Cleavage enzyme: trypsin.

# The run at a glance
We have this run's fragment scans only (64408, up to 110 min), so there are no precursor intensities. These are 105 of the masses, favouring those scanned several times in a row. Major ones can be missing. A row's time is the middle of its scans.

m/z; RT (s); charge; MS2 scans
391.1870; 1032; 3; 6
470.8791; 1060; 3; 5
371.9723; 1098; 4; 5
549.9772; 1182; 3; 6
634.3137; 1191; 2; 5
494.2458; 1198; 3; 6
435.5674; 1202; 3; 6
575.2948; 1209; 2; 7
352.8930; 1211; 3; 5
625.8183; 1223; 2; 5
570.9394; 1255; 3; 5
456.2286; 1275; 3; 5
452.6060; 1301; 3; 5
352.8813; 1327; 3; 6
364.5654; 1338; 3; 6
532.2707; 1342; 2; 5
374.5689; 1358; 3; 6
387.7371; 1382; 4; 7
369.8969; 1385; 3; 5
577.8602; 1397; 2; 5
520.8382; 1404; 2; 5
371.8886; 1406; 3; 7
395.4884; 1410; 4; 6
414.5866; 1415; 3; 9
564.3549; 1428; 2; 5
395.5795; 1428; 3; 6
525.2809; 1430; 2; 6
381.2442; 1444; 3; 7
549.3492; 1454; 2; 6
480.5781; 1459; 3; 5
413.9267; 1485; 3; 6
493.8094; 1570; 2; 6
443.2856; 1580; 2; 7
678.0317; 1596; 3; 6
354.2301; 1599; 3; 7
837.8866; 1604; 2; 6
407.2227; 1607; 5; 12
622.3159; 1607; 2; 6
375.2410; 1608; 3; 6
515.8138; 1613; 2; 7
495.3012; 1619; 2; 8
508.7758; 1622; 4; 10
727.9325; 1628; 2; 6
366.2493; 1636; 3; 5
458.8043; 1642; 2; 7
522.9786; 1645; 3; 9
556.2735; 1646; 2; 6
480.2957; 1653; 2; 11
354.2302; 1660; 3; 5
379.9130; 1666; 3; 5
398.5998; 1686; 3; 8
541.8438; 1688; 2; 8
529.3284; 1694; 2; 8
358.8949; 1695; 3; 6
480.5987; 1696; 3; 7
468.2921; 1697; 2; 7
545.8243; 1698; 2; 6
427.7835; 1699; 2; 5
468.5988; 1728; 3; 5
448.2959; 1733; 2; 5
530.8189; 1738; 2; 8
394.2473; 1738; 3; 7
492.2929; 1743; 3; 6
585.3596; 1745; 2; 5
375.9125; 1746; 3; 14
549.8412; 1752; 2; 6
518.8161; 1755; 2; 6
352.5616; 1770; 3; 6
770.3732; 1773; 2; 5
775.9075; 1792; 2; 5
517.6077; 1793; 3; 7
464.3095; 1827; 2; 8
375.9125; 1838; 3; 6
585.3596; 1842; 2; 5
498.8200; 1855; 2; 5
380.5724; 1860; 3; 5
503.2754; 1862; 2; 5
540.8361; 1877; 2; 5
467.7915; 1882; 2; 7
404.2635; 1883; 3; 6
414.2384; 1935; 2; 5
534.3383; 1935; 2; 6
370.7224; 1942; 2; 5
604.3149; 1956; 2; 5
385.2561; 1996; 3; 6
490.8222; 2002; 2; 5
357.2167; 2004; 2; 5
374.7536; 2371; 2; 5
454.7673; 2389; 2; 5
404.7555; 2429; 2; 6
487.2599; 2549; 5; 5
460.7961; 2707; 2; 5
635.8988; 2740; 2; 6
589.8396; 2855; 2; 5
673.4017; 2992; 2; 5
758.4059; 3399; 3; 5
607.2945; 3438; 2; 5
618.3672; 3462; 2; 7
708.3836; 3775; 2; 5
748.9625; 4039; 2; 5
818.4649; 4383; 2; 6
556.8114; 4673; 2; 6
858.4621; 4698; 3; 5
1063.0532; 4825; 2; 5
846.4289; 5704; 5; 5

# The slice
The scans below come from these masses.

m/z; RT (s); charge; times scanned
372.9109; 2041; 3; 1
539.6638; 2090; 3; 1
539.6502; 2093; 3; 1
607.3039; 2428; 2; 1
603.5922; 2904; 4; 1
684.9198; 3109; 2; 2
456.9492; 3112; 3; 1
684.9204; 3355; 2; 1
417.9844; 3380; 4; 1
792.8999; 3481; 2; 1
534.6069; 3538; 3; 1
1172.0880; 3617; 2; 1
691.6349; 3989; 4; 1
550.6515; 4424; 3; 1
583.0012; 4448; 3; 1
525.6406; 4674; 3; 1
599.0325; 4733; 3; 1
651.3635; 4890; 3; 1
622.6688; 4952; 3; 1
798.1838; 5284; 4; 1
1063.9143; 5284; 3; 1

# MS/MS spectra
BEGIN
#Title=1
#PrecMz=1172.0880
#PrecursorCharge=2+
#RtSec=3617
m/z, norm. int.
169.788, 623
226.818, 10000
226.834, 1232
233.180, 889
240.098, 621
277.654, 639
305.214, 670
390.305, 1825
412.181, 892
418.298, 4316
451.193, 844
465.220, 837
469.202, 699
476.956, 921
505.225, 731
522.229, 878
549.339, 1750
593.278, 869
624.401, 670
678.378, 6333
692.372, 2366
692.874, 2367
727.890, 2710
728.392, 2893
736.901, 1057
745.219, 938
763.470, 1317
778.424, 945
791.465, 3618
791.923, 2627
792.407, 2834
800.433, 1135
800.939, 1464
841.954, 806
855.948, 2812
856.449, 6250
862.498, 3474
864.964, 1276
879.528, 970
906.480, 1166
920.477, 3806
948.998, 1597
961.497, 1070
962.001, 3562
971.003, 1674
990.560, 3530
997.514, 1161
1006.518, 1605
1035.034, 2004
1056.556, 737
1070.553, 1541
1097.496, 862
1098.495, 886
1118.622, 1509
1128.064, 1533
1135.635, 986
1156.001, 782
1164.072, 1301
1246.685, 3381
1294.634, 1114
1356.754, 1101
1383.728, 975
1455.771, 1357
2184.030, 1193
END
Assignment: [TMTpro]-LMEIAQQQHAQQQTAGADA [very high]
Labelled peaks: 305.214 is tag ion; 390.305 is a1; 418.298 is b1; 465.220 is QQHA internal; 505.225 is y6; 549.339 is b2; 678.378 is b3; 692.372 is b9^2; 692.874 is b9^2 isotope; 727.890 is b10^2; 728.392 is b10^2 isotope; 763.470 is a4; 791.465 is b4; 791.923 is b11^2; 855.948 is b12^2; 862.498 is b5; 961.497 is b14-18^2; 990.560 is b6; 997.514 is b15-17^2; 1097.496 is y11; 1098.495 is y11 isotope; 1118.622 is b7; 1246.685 is b8; 1383.728 is b9

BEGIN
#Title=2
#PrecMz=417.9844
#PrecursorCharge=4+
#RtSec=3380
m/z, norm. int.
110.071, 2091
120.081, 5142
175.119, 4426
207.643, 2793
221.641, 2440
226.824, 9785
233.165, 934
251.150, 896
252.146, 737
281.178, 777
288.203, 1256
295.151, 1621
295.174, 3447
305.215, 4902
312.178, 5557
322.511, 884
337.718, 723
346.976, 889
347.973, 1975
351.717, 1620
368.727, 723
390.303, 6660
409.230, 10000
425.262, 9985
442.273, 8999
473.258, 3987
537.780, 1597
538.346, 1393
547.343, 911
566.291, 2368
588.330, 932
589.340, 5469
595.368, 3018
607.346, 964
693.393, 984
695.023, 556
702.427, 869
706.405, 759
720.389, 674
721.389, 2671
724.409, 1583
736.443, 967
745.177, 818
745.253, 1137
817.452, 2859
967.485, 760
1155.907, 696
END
Assignment: [TMTpro]-HFLDQEGILHR [very high]
Labelled peaks: 110.071 is immonium H; 120.081 is immonium F; 175.119 is y1; 221.641 is b1^2; 251.150 is LH internal; 295.151 is y2-17; 295.174 is b2^2; 305.215 is tag ion; 312.178 is y2; 351.717 is b3^2; 409.230 is b4^2; 425.262 is y3; 442.273 is b1; 473.258 is b5^2; 537.780 is b6^2; 538.346 is y4; 566.291 is b7^2; 589.340 is b2; 595.368 is y5; 702.427 is b3; 706.405 is y6-18; 724.409 is y6; 817.452 is b4

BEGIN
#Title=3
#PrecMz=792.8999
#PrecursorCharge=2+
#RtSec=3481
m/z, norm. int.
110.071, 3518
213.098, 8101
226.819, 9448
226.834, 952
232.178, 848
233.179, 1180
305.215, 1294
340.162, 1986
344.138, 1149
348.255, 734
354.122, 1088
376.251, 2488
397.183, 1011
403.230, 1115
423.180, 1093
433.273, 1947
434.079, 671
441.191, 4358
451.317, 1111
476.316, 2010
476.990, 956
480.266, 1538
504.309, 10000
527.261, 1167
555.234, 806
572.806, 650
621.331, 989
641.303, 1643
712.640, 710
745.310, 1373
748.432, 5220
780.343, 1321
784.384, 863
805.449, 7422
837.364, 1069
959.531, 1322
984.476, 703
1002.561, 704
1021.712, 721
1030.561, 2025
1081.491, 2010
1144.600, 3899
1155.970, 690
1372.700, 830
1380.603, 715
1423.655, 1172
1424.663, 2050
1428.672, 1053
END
Assignment: [TMTpro]-AGAPFGPGANPMHG [very high]
Labelled peaks: 110.071 is immonium H; 213.098 is y2; 305.215 is tag ion; 340.162 is PGAN internal; 344.138 is y3; 348.255 is a1; 376.251 is b1; 423.180 is y4-18; 433.273 is b2; 441.191 is y4; 476.316 is a3; 504.309 is b3; 527.261 is PFGPGA internal; 555.234 is y5; 748.432 is b5; 780.343 is y8; 784.384 is prec-17^2; 805.449 is b6; 837.364 is y9; 959.531 is b8; 1002.561 is a9; 1030.561 is b9; 1081.491 is y11; 1144.600 is b10; 1372.700 is b12

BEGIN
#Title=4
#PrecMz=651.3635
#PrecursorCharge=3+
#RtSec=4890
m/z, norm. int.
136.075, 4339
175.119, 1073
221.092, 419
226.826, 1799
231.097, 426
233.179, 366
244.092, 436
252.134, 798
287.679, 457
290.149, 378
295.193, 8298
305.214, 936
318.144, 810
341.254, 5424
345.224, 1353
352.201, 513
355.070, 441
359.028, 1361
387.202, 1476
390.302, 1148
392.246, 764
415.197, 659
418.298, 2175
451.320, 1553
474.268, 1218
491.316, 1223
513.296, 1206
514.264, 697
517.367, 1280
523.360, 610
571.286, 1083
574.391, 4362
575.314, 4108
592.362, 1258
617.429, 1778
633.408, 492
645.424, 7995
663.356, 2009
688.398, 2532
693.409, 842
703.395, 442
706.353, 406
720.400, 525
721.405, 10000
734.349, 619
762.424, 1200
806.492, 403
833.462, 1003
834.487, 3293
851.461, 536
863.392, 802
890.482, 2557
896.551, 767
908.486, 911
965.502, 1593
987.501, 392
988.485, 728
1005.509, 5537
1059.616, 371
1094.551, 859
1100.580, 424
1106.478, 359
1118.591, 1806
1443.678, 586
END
Assignment: [TMTpro]-SVTEILN[Deamidated]GAVNQVFR [high]
Labelled peaks: 175.119 is y1; 244.092 is N[Deamidated]GA internal; 305.214 is tag ion; 392.246 is b1; 491.316 is b2; 592.362 is b3; 663.356 is y5; 693.409 is a4; 703.395 is b4-18; 721.405 is b4; 762.424 is y6; 806.492 is a5; 833.462 is y7; 834.487 is b5; 890.482 is y8; 988.485 is y9-17; 1005.509 is y9; 1118.591 is y10

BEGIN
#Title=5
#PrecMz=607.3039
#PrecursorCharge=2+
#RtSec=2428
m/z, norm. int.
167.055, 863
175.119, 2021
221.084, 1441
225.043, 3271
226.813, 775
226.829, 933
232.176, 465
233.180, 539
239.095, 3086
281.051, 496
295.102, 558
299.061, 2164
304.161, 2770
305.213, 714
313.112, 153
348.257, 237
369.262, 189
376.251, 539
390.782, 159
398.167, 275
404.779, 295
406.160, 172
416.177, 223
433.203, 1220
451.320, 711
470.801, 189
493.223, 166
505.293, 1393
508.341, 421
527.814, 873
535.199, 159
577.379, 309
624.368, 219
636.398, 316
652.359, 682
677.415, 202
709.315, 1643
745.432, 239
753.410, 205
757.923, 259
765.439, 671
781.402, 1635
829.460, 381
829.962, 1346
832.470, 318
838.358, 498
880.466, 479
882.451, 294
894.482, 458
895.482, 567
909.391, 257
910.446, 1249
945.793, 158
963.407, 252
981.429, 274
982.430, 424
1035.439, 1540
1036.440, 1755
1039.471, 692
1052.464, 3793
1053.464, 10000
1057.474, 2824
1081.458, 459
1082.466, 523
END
Assignment: [TMTpro]-AQ[Deamidated]FEEER [very high]
Labelled peaks: 175.119 is y1; 304.161 is y2; 305.213 is tag ion; 348.257 is a1; 376.251 is b1; 406.160 is Q[Deamidated]FE internal; 416.177 is y3-17; 433.203 is y3; 505.293 is b2; 535.199 is Q[Deamidated]FEE internal; 624.368 is a3; 652.359 is b3; 709.315 is y5; 753.410 is a4; 781.402 is b4; 838.358 is y6; 882.451 is a5; 910.446 is b5

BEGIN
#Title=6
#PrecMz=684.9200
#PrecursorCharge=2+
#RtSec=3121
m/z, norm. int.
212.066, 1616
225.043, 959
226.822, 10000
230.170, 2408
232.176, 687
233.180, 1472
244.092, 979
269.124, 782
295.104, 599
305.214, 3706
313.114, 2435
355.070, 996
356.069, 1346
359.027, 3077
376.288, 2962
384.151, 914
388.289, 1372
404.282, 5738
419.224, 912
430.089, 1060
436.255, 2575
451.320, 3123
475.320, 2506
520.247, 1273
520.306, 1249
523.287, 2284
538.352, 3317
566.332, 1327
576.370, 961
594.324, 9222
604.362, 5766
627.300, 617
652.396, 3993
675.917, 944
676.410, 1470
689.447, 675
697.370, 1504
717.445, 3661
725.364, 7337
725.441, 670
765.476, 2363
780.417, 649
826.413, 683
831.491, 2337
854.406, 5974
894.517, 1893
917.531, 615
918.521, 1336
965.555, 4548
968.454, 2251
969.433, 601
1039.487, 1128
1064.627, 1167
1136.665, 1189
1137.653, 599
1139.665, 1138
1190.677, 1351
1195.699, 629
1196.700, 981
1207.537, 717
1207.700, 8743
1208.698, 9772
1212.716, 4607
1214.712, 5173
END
Assignment: [TMTpro]-VAELNSK[TMTpro] [very high]
Labelled peaks: 305.214 is tag ion; 376.288 is a1; 404.282 is b1; 451.320 is y1; 475.320 is b2; 538.352 is y2; 576.370 is a3; 604.362 is b3; 652.396 is y3; 675.917 is prec-18^2; 676.410 is prec-17^2; 689.447 is a4; 717.445 is b4; 765.476 is y4; 831.491 is b5; 894.517 is y5; 918.521 is b6; 965.555 is y6

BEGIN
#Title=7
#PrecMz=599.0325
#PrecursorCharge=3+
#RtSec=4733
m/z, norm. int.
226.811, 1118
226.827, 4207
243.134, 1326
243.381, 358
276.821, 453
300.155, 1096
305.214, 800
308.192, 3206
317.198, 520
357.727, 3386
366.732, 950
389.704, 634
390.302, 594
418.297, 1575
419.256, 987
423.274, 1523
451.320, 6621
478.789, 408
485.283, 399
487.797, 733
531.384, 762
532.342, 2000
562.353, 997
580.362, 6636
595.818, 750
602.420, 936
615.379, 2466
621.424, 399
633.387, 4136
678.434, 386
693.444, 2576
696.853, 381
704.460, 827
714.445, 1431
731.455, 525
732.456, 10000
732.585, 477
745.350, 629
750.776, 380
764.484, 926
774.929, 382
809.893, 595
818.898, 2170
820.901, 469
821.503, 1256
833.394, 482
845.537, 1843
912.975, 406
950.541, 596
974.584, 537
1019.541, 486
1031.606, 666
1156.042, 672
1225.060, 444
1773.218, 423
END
Assignment: [TMTpro]-NITVIEGALEK[TMTpro] [very high]
Labelled peaks: 243.134 is IE internal; 300.155 is IEG internal; 305.214 is tag ion; 419.256 is b1; 451.320 is y1; 532.342 is b2; 562.353 is y2-18; 580.362 is y2; 615.379 is b3-18; 633.387 is b3; 693.444 is y3; 704.460 is a4; 714.445 is b4-18; 732.456 is b4; 764.484 is y4; 821.503 is y5; 845.537 is b5; 950.541 is y6; 974.584 is b6; 1031.606 is b7

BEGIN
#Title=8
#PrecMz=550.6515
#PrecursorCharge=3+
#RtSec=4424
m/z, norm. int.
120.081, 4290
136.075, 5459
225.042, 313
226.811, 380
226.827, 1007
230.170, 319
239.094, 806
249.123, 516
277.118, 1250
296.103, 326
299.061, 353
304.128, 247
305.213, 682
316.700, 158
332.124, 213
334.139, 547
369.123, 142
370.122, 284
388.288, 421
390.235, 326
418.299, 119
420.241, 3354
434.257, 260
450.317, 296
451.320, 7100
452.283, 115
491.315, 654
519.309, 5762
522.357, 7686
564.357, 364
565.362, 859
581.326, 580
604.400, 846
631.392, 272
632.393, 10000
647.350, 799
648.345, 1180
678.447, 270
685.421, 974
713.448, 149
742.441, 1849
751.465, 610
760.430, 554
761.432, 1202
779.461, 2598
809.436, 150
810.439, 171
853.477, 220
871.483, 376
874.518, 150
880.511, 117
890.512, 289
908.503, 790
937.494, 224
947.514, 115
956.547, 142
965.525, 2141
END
Assignment: [TMTpro]-EFLDQYVK[TMTpro] [very high]
Labelled peaks: 120.081 is immonium F; 136.075 is immonium Y; 305.213 is tag ion; 434.257 is b1; 451.320 is y1; 581.326 is b2; 713.448 is y3; 809.436 is b4; 937.494 is b5

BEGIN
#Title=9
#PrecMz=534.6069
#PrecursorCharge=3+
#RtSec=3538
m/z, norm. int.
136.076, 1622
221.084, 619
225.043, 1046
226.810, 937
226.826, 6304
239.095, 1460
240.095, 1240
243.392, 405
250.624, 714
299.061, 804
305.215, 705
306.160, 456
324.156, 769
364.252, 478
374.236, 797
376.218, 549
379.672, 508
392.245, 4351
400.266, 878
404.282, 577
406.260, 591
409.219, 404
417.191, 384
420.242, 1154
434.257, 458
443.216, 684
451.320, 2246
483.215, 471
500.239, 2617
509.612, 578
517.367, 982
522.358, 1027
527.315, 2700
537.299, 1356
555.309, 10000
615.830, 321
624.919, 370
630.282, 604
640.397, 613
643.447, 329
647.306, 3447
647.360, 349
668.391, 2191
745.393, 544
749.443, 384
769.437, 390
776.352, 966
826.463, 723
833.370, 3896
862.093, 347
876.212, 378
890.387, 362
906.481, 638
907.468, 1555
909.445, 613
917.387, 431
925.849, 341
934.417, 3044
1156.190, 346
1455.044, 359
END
Assignment: [TMTpro]-SYITGEFGHMR [very high]
Labelled peaks: 136.076 is immonium Y; 250.624 is y4^2; 305.215 is tag ion; 306.160 is y2; 324.156 is y5^2; 364.252 is a1; 379.672 is y6-18^2; 392.245 is b1; 417.191 is y7^2; 443.216 is y3; 483.215 is y4-17; 500.239 is y4; 527.315 is a2; 537.299 is b2-18; 555.309 is b2; 630.282 is y5-17; 640.397 is a3; 647.306 is y5; 668.391 is b3; 769.437 is b4; 776.352 is y6; 826.463 is b5; 833.370 is y7; 917.387 is y8-17; 934.417 is y8

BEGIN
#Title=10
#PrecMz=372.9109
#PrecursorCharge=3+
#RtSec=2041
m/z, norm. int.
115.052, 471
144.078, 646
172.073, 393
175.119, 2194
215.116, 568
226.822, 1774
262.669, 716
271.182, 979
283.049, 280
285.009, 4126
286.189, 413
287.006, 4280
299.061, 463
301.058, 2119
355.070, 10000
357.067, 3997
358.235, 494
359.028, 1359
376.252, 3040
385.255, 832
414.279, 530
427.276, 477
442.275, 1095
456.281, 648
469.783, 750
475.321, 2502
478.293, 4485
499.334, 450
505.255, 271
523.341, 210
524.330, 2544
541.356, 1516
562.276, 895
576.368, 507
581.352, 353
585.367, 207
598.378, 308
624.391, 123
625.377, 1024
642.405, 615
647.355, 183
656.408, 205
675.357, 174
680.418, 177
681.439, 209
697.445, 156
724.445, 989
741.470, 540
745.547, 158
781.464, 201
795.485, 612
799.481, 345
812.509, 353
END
Assignment: [TMTpro]-IGTRIPR [low]
Labelled peaks: 175.119 is y1; 262.669 is y4-17^2; 271.182 is y4^2; 385.255 is y3; 414.279 is b5-18^2; 475.321 is b2; 524.330 is y4-17; 541.356 is y4; 576.368 is b3; 624.391 is y5-18; 625.377 is y5-17; 642.405 is y5

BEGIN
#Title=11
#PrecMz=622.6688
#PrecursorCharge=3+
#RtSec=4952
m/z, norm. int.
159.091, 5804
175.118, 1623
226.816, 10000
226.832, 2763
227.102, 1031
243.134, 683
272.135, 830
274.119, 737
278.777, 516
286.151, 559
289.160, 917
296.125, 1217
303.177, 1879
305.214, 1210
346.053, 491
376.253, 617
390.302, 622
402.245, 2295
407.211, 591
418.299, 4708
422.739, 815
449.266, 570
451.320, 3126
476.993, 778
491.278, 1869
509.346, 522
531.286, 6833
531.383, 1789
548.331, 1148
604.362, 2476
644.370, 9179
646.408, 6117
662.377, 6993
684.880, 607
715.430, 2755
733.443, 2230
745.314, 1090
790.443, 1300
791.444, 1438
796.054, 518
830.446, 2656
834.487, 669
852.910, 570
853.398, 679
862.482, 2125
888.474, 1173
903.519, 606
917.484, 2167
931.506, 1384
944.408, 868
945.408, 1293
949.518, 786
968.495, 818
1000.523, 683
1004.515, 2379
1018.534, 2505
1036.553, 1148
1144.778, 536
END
Assignment: [TMTpro]-ILDSESSWIELNR [very high]
Labelled peaks: 159.091 is immonium W; 175.118 is y1; 243.134 is IE internal; 272.135 is y2-17; 274.119 is SW internal; 289.160 is y2; 305.214 is tag ion; 390.302 is a1; 402.245 is y3; 407.211 is y6-17^2; 418.299 is b1; 531.286 is y4; 531.383 is b2; 644.370 is y5; 646.408 is b3; 715.430 is b4-18; 733.443 is b4; 830.446 is y6; 834.487 is a5; 862.482 is b5; 917.484 is y7; 931.506 is b6-18; 949.518 is b6; 1004.515 is y8; 1018.534 is b7-18; 1036.553 is b7

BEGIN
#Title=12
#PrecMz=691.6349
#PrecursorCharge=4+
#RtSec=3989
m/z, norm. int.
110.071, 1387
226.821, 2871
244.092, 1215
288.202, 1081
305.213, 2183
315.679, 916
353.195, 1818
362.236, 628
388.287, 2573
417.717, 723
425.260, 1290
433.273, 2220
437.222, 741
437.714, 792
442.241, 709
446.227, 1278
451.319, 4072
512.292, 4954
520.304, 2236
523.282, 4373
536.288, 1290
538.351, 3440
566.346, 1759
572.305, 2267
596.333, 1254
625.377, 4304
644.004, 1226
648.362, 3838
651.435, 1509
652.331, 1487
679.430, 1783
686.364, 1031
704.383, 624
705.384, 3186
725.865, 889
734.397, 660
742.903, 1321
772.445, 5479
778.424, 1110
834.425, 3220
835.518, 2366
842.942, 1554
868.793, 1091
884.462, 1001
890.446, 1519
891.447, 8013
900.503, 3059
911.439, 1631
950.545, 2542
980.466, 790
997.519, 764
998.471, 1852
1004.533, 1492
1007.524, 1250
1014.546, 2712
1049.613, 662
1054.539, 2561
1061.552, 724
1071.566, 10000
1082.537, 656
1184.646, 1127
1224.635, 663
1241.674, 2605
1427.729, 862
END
Assignment: [TMTpro]-SFGAEDSHK[TMTpro]FVN[Deamidated]GVLDK[TMTpro] [very high]
Labelled peaks: 110.071 is immonium H; 305.213 is tag ion; 451.319 is y1; 523.282 is b9^3; 566.346 is y2; 572.305 is b10^3; 596.333 is b3; 679.430 is y3; 835.518 is y5; 911.439 is b6; 950.545 is y6; 980.466 is b7-18; 998.471 is b7; 1049.613 is y7

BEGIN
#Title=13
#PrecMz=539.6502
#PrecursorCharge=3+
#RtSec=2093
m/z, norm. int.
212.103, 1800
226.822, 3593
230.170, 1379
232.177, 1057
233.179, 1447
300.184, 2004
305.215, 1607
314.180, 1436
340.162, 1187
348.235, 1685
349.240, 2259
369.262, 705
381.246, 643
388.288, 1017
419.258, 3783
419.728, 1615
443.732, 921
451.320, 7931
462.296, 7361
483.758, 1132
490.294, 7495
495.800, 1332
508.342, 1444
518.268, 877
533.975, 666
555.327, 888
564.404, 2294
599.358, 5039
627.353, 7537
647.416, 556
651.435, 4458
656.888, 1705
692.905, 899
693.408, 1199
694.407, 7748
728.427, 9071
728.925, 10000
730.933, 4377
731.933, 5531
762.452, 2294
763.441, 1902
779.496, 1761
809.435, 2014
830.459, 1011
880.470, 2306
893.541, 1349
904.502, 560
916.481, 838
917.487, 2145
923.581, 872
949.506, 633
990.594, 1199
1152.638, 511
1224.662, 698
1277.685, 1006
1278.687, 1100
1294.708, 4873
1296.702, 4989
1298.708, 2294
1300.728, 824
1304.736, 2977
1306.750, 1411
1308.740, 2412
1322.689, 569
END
Assignment: [TMTpro]-NAHPNQSLK[TMTpro] [very high]
Labelled peaks: 305.215 is tag ion; 314.180 is b3^2; 340.162 is PNQ internal; 381.246 is y4-18^2; 419.258 is b1; 419.728 is b5^2; 451.320 is y1; 462.296 is a2; 483.758 is b6^2; 490.294 is b2; 495.800 is y6^2; 518.268 is b7-18^2; 533.975 is prec-17^3; 555.327 is y7-18^2; 564.404 is y2; 599.358 is a3; 627.353 is b3; 651.435 is y3; 779.496 is y4; 893.541 is y5; 990.594 is y6

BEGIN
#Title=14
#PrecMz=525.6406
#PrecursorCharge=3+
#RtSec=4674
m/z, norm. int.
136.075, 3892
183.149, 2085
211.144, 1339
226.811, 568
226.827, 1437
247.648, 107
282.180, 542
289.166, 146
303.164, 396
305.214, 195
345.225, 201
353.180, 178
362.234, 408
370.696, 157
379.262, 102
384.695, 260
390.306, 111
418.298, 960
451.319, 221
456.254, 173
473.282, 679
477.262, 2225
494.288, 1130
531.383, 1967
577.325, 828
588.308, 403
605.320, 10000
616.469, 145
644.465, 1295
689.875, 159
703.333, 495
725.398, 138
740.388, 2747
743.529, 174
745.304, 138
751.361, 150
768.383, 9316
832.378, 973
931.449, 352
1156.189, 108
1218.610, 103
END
Assignment: [TMTpro]-LLLVEDDQGLR [very high]
Labelled peaks: 305.214 is tag ion; 345.225 is y3; 390.306 is a1; 418.298 is b1; 456.254 is y4-17; 473.282 is y4; 531.383 is b2; 588.308 is y5; 616.469 is a3; 644.465 is b3; 703.333 is y6; 743.529 is b4; 832.378 is y7; 931.449 is y8

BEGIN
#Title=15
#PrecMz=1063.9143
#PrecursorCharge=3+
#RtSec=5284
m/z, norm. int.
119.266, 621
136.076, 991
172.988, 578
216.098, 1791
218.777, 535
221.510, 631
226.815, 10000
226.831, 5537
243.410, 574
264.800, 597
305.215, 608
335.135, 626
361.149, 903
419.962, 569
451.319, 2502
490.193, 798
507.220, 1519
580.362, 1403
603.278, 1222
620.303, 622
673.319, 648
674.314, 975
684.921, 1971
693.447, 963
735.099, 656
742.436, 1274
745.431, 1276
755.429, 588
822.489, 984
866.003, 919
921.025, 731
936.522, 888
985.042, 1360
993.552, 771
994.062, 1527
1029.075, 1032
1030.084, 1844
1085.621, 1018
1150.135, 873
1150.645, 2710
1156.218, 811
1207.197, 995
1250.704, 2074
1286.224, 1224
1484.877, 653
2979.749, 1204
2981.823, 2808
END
Assignment: NTYGALASLELAQQFVDK[TMTpro]NELEK[TMTpro] [very high]
Labelled peaks: 136.076 is immonium Y; 216.098 is b2; 305.215 is tag ion; 361.149 is b3-18; 451.319 is y1; 490.193 is b5-17; 507.220 is b5; 580.362 is y2; 603.278 is b6-17; 620.303 is b6; 674.314 is b7-17; 684.921 is y6^2; 693.447 is y3; 742.436 is y7^2; 822.489 is y4; 921.025 is y10-17^2; 936.522 is y5; 985.042 is y11-17^2; 993.552 is y11^2; 1029.075 is y12^2; 1085.621 is y13^2; 1150.135 is y14^2

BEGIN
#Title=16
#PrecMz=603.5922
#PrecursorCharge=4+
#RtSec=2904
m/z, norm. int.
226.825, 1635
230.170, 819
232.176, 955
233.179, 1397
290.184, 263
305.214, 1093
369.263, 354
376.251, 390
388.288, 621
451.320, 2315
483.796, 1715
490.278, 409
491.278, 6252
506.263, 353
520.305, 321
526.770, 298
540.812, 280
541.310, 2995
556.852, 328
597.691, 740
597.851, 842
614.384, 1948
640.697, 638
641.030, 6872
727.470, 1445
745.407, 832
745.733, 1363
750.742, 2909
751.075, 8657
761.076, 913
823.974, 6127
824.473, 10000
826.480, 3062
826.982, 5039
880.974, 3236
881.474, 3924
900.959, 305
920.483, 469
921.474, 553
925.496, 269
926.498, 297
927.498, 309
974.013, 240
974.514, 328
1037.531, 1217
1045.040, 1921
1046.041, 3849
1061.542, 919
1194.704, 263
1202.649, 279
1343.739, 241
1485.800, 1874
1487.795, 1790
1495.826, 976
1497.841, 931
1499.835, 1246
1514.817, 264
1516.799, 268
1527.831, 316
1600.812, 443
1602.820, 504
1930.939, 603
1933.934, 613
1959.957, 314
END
Assignment: [TMTpro]-ADFREEANK[TMTpro]QYK[TMTpro] [high]
Labelled peaks: 305.214 is tag ion; 376.251 is b1; 451.320 is y1; 491.278 is b2; 526.770 is b6^2; 614.384 is y2; 641.030 is y10^3

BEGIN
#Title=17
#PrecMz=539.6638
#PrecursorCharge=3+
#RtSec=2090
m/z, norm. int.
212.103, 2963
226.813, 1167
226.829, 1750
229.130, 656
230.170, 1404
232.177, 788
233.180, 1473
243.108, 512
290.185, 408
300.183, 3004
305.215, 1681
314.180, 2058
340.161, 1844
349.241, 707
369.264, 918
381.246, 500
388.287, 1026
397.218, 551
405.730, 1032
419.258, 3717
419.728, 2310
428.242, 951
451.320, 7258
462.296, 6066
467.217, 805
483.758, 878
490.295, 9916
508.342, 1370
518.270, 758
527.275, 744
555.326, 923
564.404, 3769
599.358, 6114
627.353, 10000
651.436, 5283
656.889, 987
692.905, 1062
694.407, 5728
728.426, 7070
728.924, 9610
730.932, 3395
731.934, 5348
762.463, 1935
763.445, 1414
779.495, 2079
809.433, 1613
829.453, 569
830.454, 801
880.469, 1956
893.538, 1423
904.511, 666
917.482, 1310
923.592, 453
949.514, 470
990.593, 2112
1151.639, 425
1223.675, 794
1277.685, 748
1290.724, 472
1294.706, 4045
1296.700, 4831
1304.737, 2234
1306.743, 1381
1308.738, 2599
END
Assignment: [TMTpro]-K[TMTpro]AN[Deamidated]GEGK[TMTpro] [very high]
Labelled peaks: 305.215 is tag ion; 369.264 is b1^2; 451.320 is y1; 462.296 is b3^2; 508.342 is y2; 555.326 is b5^2; 694.407 is y4; 809.433 is y5; 880.469 is y6; 923.592 is b3

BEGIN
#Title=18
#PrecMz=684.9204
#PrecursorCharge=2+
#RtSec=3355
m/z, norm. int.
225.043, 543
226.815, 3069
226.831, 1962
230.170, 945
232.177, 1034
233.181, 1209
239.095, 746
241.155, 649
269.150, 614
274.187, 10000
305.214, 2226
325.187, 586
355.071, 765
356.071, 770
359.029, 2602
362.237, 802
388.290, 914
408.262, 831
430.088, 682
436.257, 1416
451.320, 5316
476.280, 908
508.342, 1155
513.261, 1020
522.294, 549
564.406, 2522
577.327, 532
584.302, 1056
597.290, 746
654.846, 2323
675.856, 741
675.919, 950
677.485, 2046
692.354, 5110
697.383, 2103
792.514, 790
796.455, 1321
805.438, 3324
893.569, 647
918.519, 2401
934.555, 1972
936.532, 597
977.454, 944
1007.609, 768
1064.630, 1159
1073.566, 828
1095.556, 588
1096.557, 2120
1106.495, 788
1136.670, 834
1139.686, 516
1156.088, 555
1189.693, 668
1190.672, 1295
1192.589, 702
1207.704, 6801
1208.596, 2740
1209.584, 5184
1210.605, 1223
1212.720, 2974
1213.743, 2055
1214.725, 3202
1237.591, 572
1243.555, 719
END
Assignment: [TMTpro]-GNTDLLK[TMTpro] [very high]
Labelled peaks: 305.214 is tag ion; 362.237 is b1; 451.320 is y1; 476.280 is b2; 564.406 is y2; 577.327 is b3; 675.919 is prec-18^2; 677.485 is y3; 692.354 is b4; 792.514 is y4; 805.438 is b5; 893.569 is y5; 918.519 is b6; 1007.609 is y6

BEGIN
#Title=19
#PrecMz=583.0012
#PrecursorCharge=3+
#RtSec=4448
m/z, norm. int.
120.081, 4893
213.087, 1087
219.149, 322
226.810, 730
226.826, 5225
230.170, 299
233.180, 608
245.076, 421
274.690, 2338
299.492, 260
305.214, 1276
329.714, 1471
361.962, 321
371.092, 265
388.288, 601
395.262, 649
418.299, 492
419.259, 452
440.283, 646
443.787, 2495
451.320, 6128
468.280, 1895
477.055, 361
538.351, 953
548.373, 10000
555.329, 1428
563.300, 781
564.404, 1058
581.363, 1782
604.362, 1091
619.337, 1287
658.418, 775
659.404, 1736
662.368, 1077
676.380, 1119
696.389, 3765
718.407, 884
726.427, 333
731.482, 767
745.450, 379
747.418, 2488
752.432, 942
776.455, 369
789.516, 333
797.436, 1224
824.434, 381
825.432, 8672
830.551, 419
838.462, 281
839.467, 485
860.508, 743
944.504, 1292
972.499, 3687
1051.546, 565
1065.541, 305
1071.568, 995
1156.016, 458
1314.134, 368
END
Assignment: [TMTpro]-YIDQ[Deamidated]FVQPK[TMTpro] [very high]
Labelled peaks: 120.081 is immonium F; 245.076 is DQ[Deamidated] internal; 274.690 is y2^2; 305.214 is tag ion; 440.283 is a1; 451.320 is y1; 468.280 is b1; 548.373 is y2; 581.363 is b2; 658.418 is y3-18; 659.404 is y3-17; 696.389 is b3; 797.436 is a4; 825.432 is b4; 944.504 is a5; 972.499 is b5; 1071.568 is b6

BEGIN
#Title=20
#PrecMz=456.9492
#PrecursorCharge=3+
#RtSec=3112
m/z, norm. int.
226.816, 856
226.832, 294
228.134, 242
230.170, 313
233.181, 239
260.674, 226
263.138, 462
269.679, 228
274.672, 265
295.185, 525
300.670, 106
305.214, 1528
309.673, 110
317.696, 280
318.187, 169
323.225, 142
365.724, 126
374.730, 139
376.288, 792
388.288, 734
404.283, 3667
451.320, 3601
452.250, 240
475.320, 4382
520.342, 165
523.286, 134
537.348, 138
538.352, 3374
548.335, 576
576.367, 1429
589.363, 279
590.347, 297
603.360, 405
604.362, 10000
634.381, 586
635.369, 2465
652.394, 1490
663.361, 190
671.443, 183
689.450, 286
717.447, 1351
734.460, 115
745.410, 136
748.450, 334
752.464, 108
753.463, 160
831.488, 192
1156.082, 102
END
The same neutral mass as scan 6, in a different charge state and at about the same time. The peaks in common include that scan's b1, b2, b3, b4, b5, y1, y2 and y3.
Assignment: [TMTpro]-VAELNSK[TMTpro] [very high]
Labelled peaks: 228.134 is LN internal; 260.674 is y2-18^2; 269.679 is y2^2; 305.214 is tag ion; 317.696 is y3-18^2; 318.187 is y3-17^2; 374.730 is y4-17^2; 376.288 is a1; 404.283 is b1; 451.320 is y1; 475.320 is b2; 520.342 is y2-18; 538.352 is y2; 576.367 is a3; 604.362 is b3; 634.381 is y3-18; 635.369 is y3-17; 652.394 is y3; 689.450 is a4; 717.447 is b4; 748.450 is y4-17; 831.488 is b5

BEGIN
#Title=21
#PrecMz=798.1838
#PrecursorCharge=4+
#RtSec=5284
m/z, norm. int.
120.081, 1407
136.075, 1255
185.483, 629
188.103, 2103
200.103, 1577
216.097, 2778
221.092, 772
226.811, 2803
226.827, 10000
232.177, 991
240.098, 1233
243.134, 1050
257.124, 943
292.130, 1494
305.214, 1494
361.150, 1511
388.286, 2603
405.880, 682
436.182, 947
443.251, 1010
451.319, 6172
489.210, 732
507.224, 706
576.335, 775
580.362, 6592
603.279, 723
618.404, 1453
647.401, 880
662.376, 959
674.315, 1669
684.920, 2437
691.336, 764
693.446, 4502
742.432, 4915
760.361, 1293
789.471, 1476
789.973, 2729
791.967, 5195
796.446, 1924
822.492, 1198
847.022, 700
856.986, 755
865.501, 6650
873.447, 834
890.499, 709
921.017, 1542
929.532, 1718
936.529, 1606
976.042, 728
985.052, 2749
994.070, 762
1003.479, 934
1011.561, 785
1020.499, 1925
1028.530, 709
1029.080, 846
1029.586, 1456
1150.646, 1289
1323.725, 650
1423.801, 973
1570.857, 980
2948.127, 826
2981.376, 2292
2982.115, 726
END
Same neutral mass as scan 15, in a different charge state and at about the same time. Shared peaks include scan 15's y1, y2, y3, y4, y5, y6^2, y7^2 and y12^2.
Assignment: NTYGALASLELAQQFVDK[TMTpro]NELEK[TMTpro] [very high]
Labelled peaks: 120.081 is immonium F; 136.075 is immonium Y; 188.103 is a2; 200.103 is AQ internal; 216.097 is b2; 221.092 is YG internal; 243.134 is LE internal; 257.124 is QQ internal; 292.130 is YGA internal; 305.214 is tag ion; 361.150 is b3-18; 436.182 is b4; 443.251 is SLEL internal; 451.319 is y1; 489.210 is b5-18; 507.224 is b5; 580.362 is y2; 603.279 is b6-17; 647.401 is VDK[TMTpro] internal; 662.376 is DK[TMTpro]N internal; 674.315 is b7-17; 684.920 is y6^2; 691.336 is b7; 693.446 is y3; 742.432 is y7^2; 760.361 is b8-18; 791.967 is y8^2; 822.492 is y4; 856.986 is y9-17^2; 865.501 is y9^2; 873.447 is b9-18; 921.017 is y10-17^2; 929.532 is y10^2; 936.529 is y5; 985.052 is y11-17^2; 1003.479 is b10-17; 1020.499 is b10; 1029.080 is y12^2; 1029.586 is y12^2 isotope

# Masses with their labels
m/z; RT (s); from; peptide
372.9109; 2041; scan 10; [TMTpro]-IGTRIPR (only a guess)
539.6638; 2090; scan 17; [TMTpro]-K[TMTpro]AN[Deamidated]GEGK[TMTpro]
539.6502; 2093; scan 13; [TMTpro]-NAHPNQSLK[TMTpro]
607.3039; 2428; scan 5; [TMTpro]-AQ[Deamidated]FEEER
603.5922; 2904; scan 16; [TMTpro]-ADFREEANK[TMTpro]QYK[TMTpro]
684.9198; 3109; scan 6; [TMTpro]-VAELNSK[TMTpro]
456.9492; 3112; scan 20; [TMTpro]-VAELNSK[TMTpro]
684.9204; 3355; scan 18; [TMTpro]-GNTDLLK[TMTpro]
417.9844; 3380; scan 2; [TMTpro]-HFLDQEGILHR
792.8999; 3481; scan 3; [TMTpro]-AGAPFGPGANPMHG
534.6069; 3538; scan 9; [TMTpro]-SYITGEFGHMR
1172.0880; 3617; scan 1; [TMTpro]-LMEIAQQQHAQQQTAGADA
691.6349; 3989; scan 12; [TMTpro]-SFGAEDSHK[TMTpro]FVN[Deamidated]GVLDK[TMTpro]
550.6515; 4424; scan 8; [TMTpro]-EFLDQYVK[TMTpro]
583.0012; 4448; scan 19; [TMTpro]-YIDQ[Deamidated]FVQPK[TMTpro]
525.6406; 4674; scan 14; [TMTpro]-LLLVEDDQGLR
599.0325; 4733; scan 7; [TMTpro]-NITVIEGALEK[TMTpro]
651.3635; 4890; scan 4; [TMTpro]-SVTEILN[Deamidated]GAVNQVFR
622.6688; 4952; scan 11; [TMTpro]-ILDSESSWIELNR
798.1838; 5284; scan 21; NTYGALASLELAQQFVDK[TMTpro]NELEK[TMTpro]
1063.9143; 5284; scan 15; NTYGALASLELAQQFVDK[TMTpro]NELEK[TMTpro]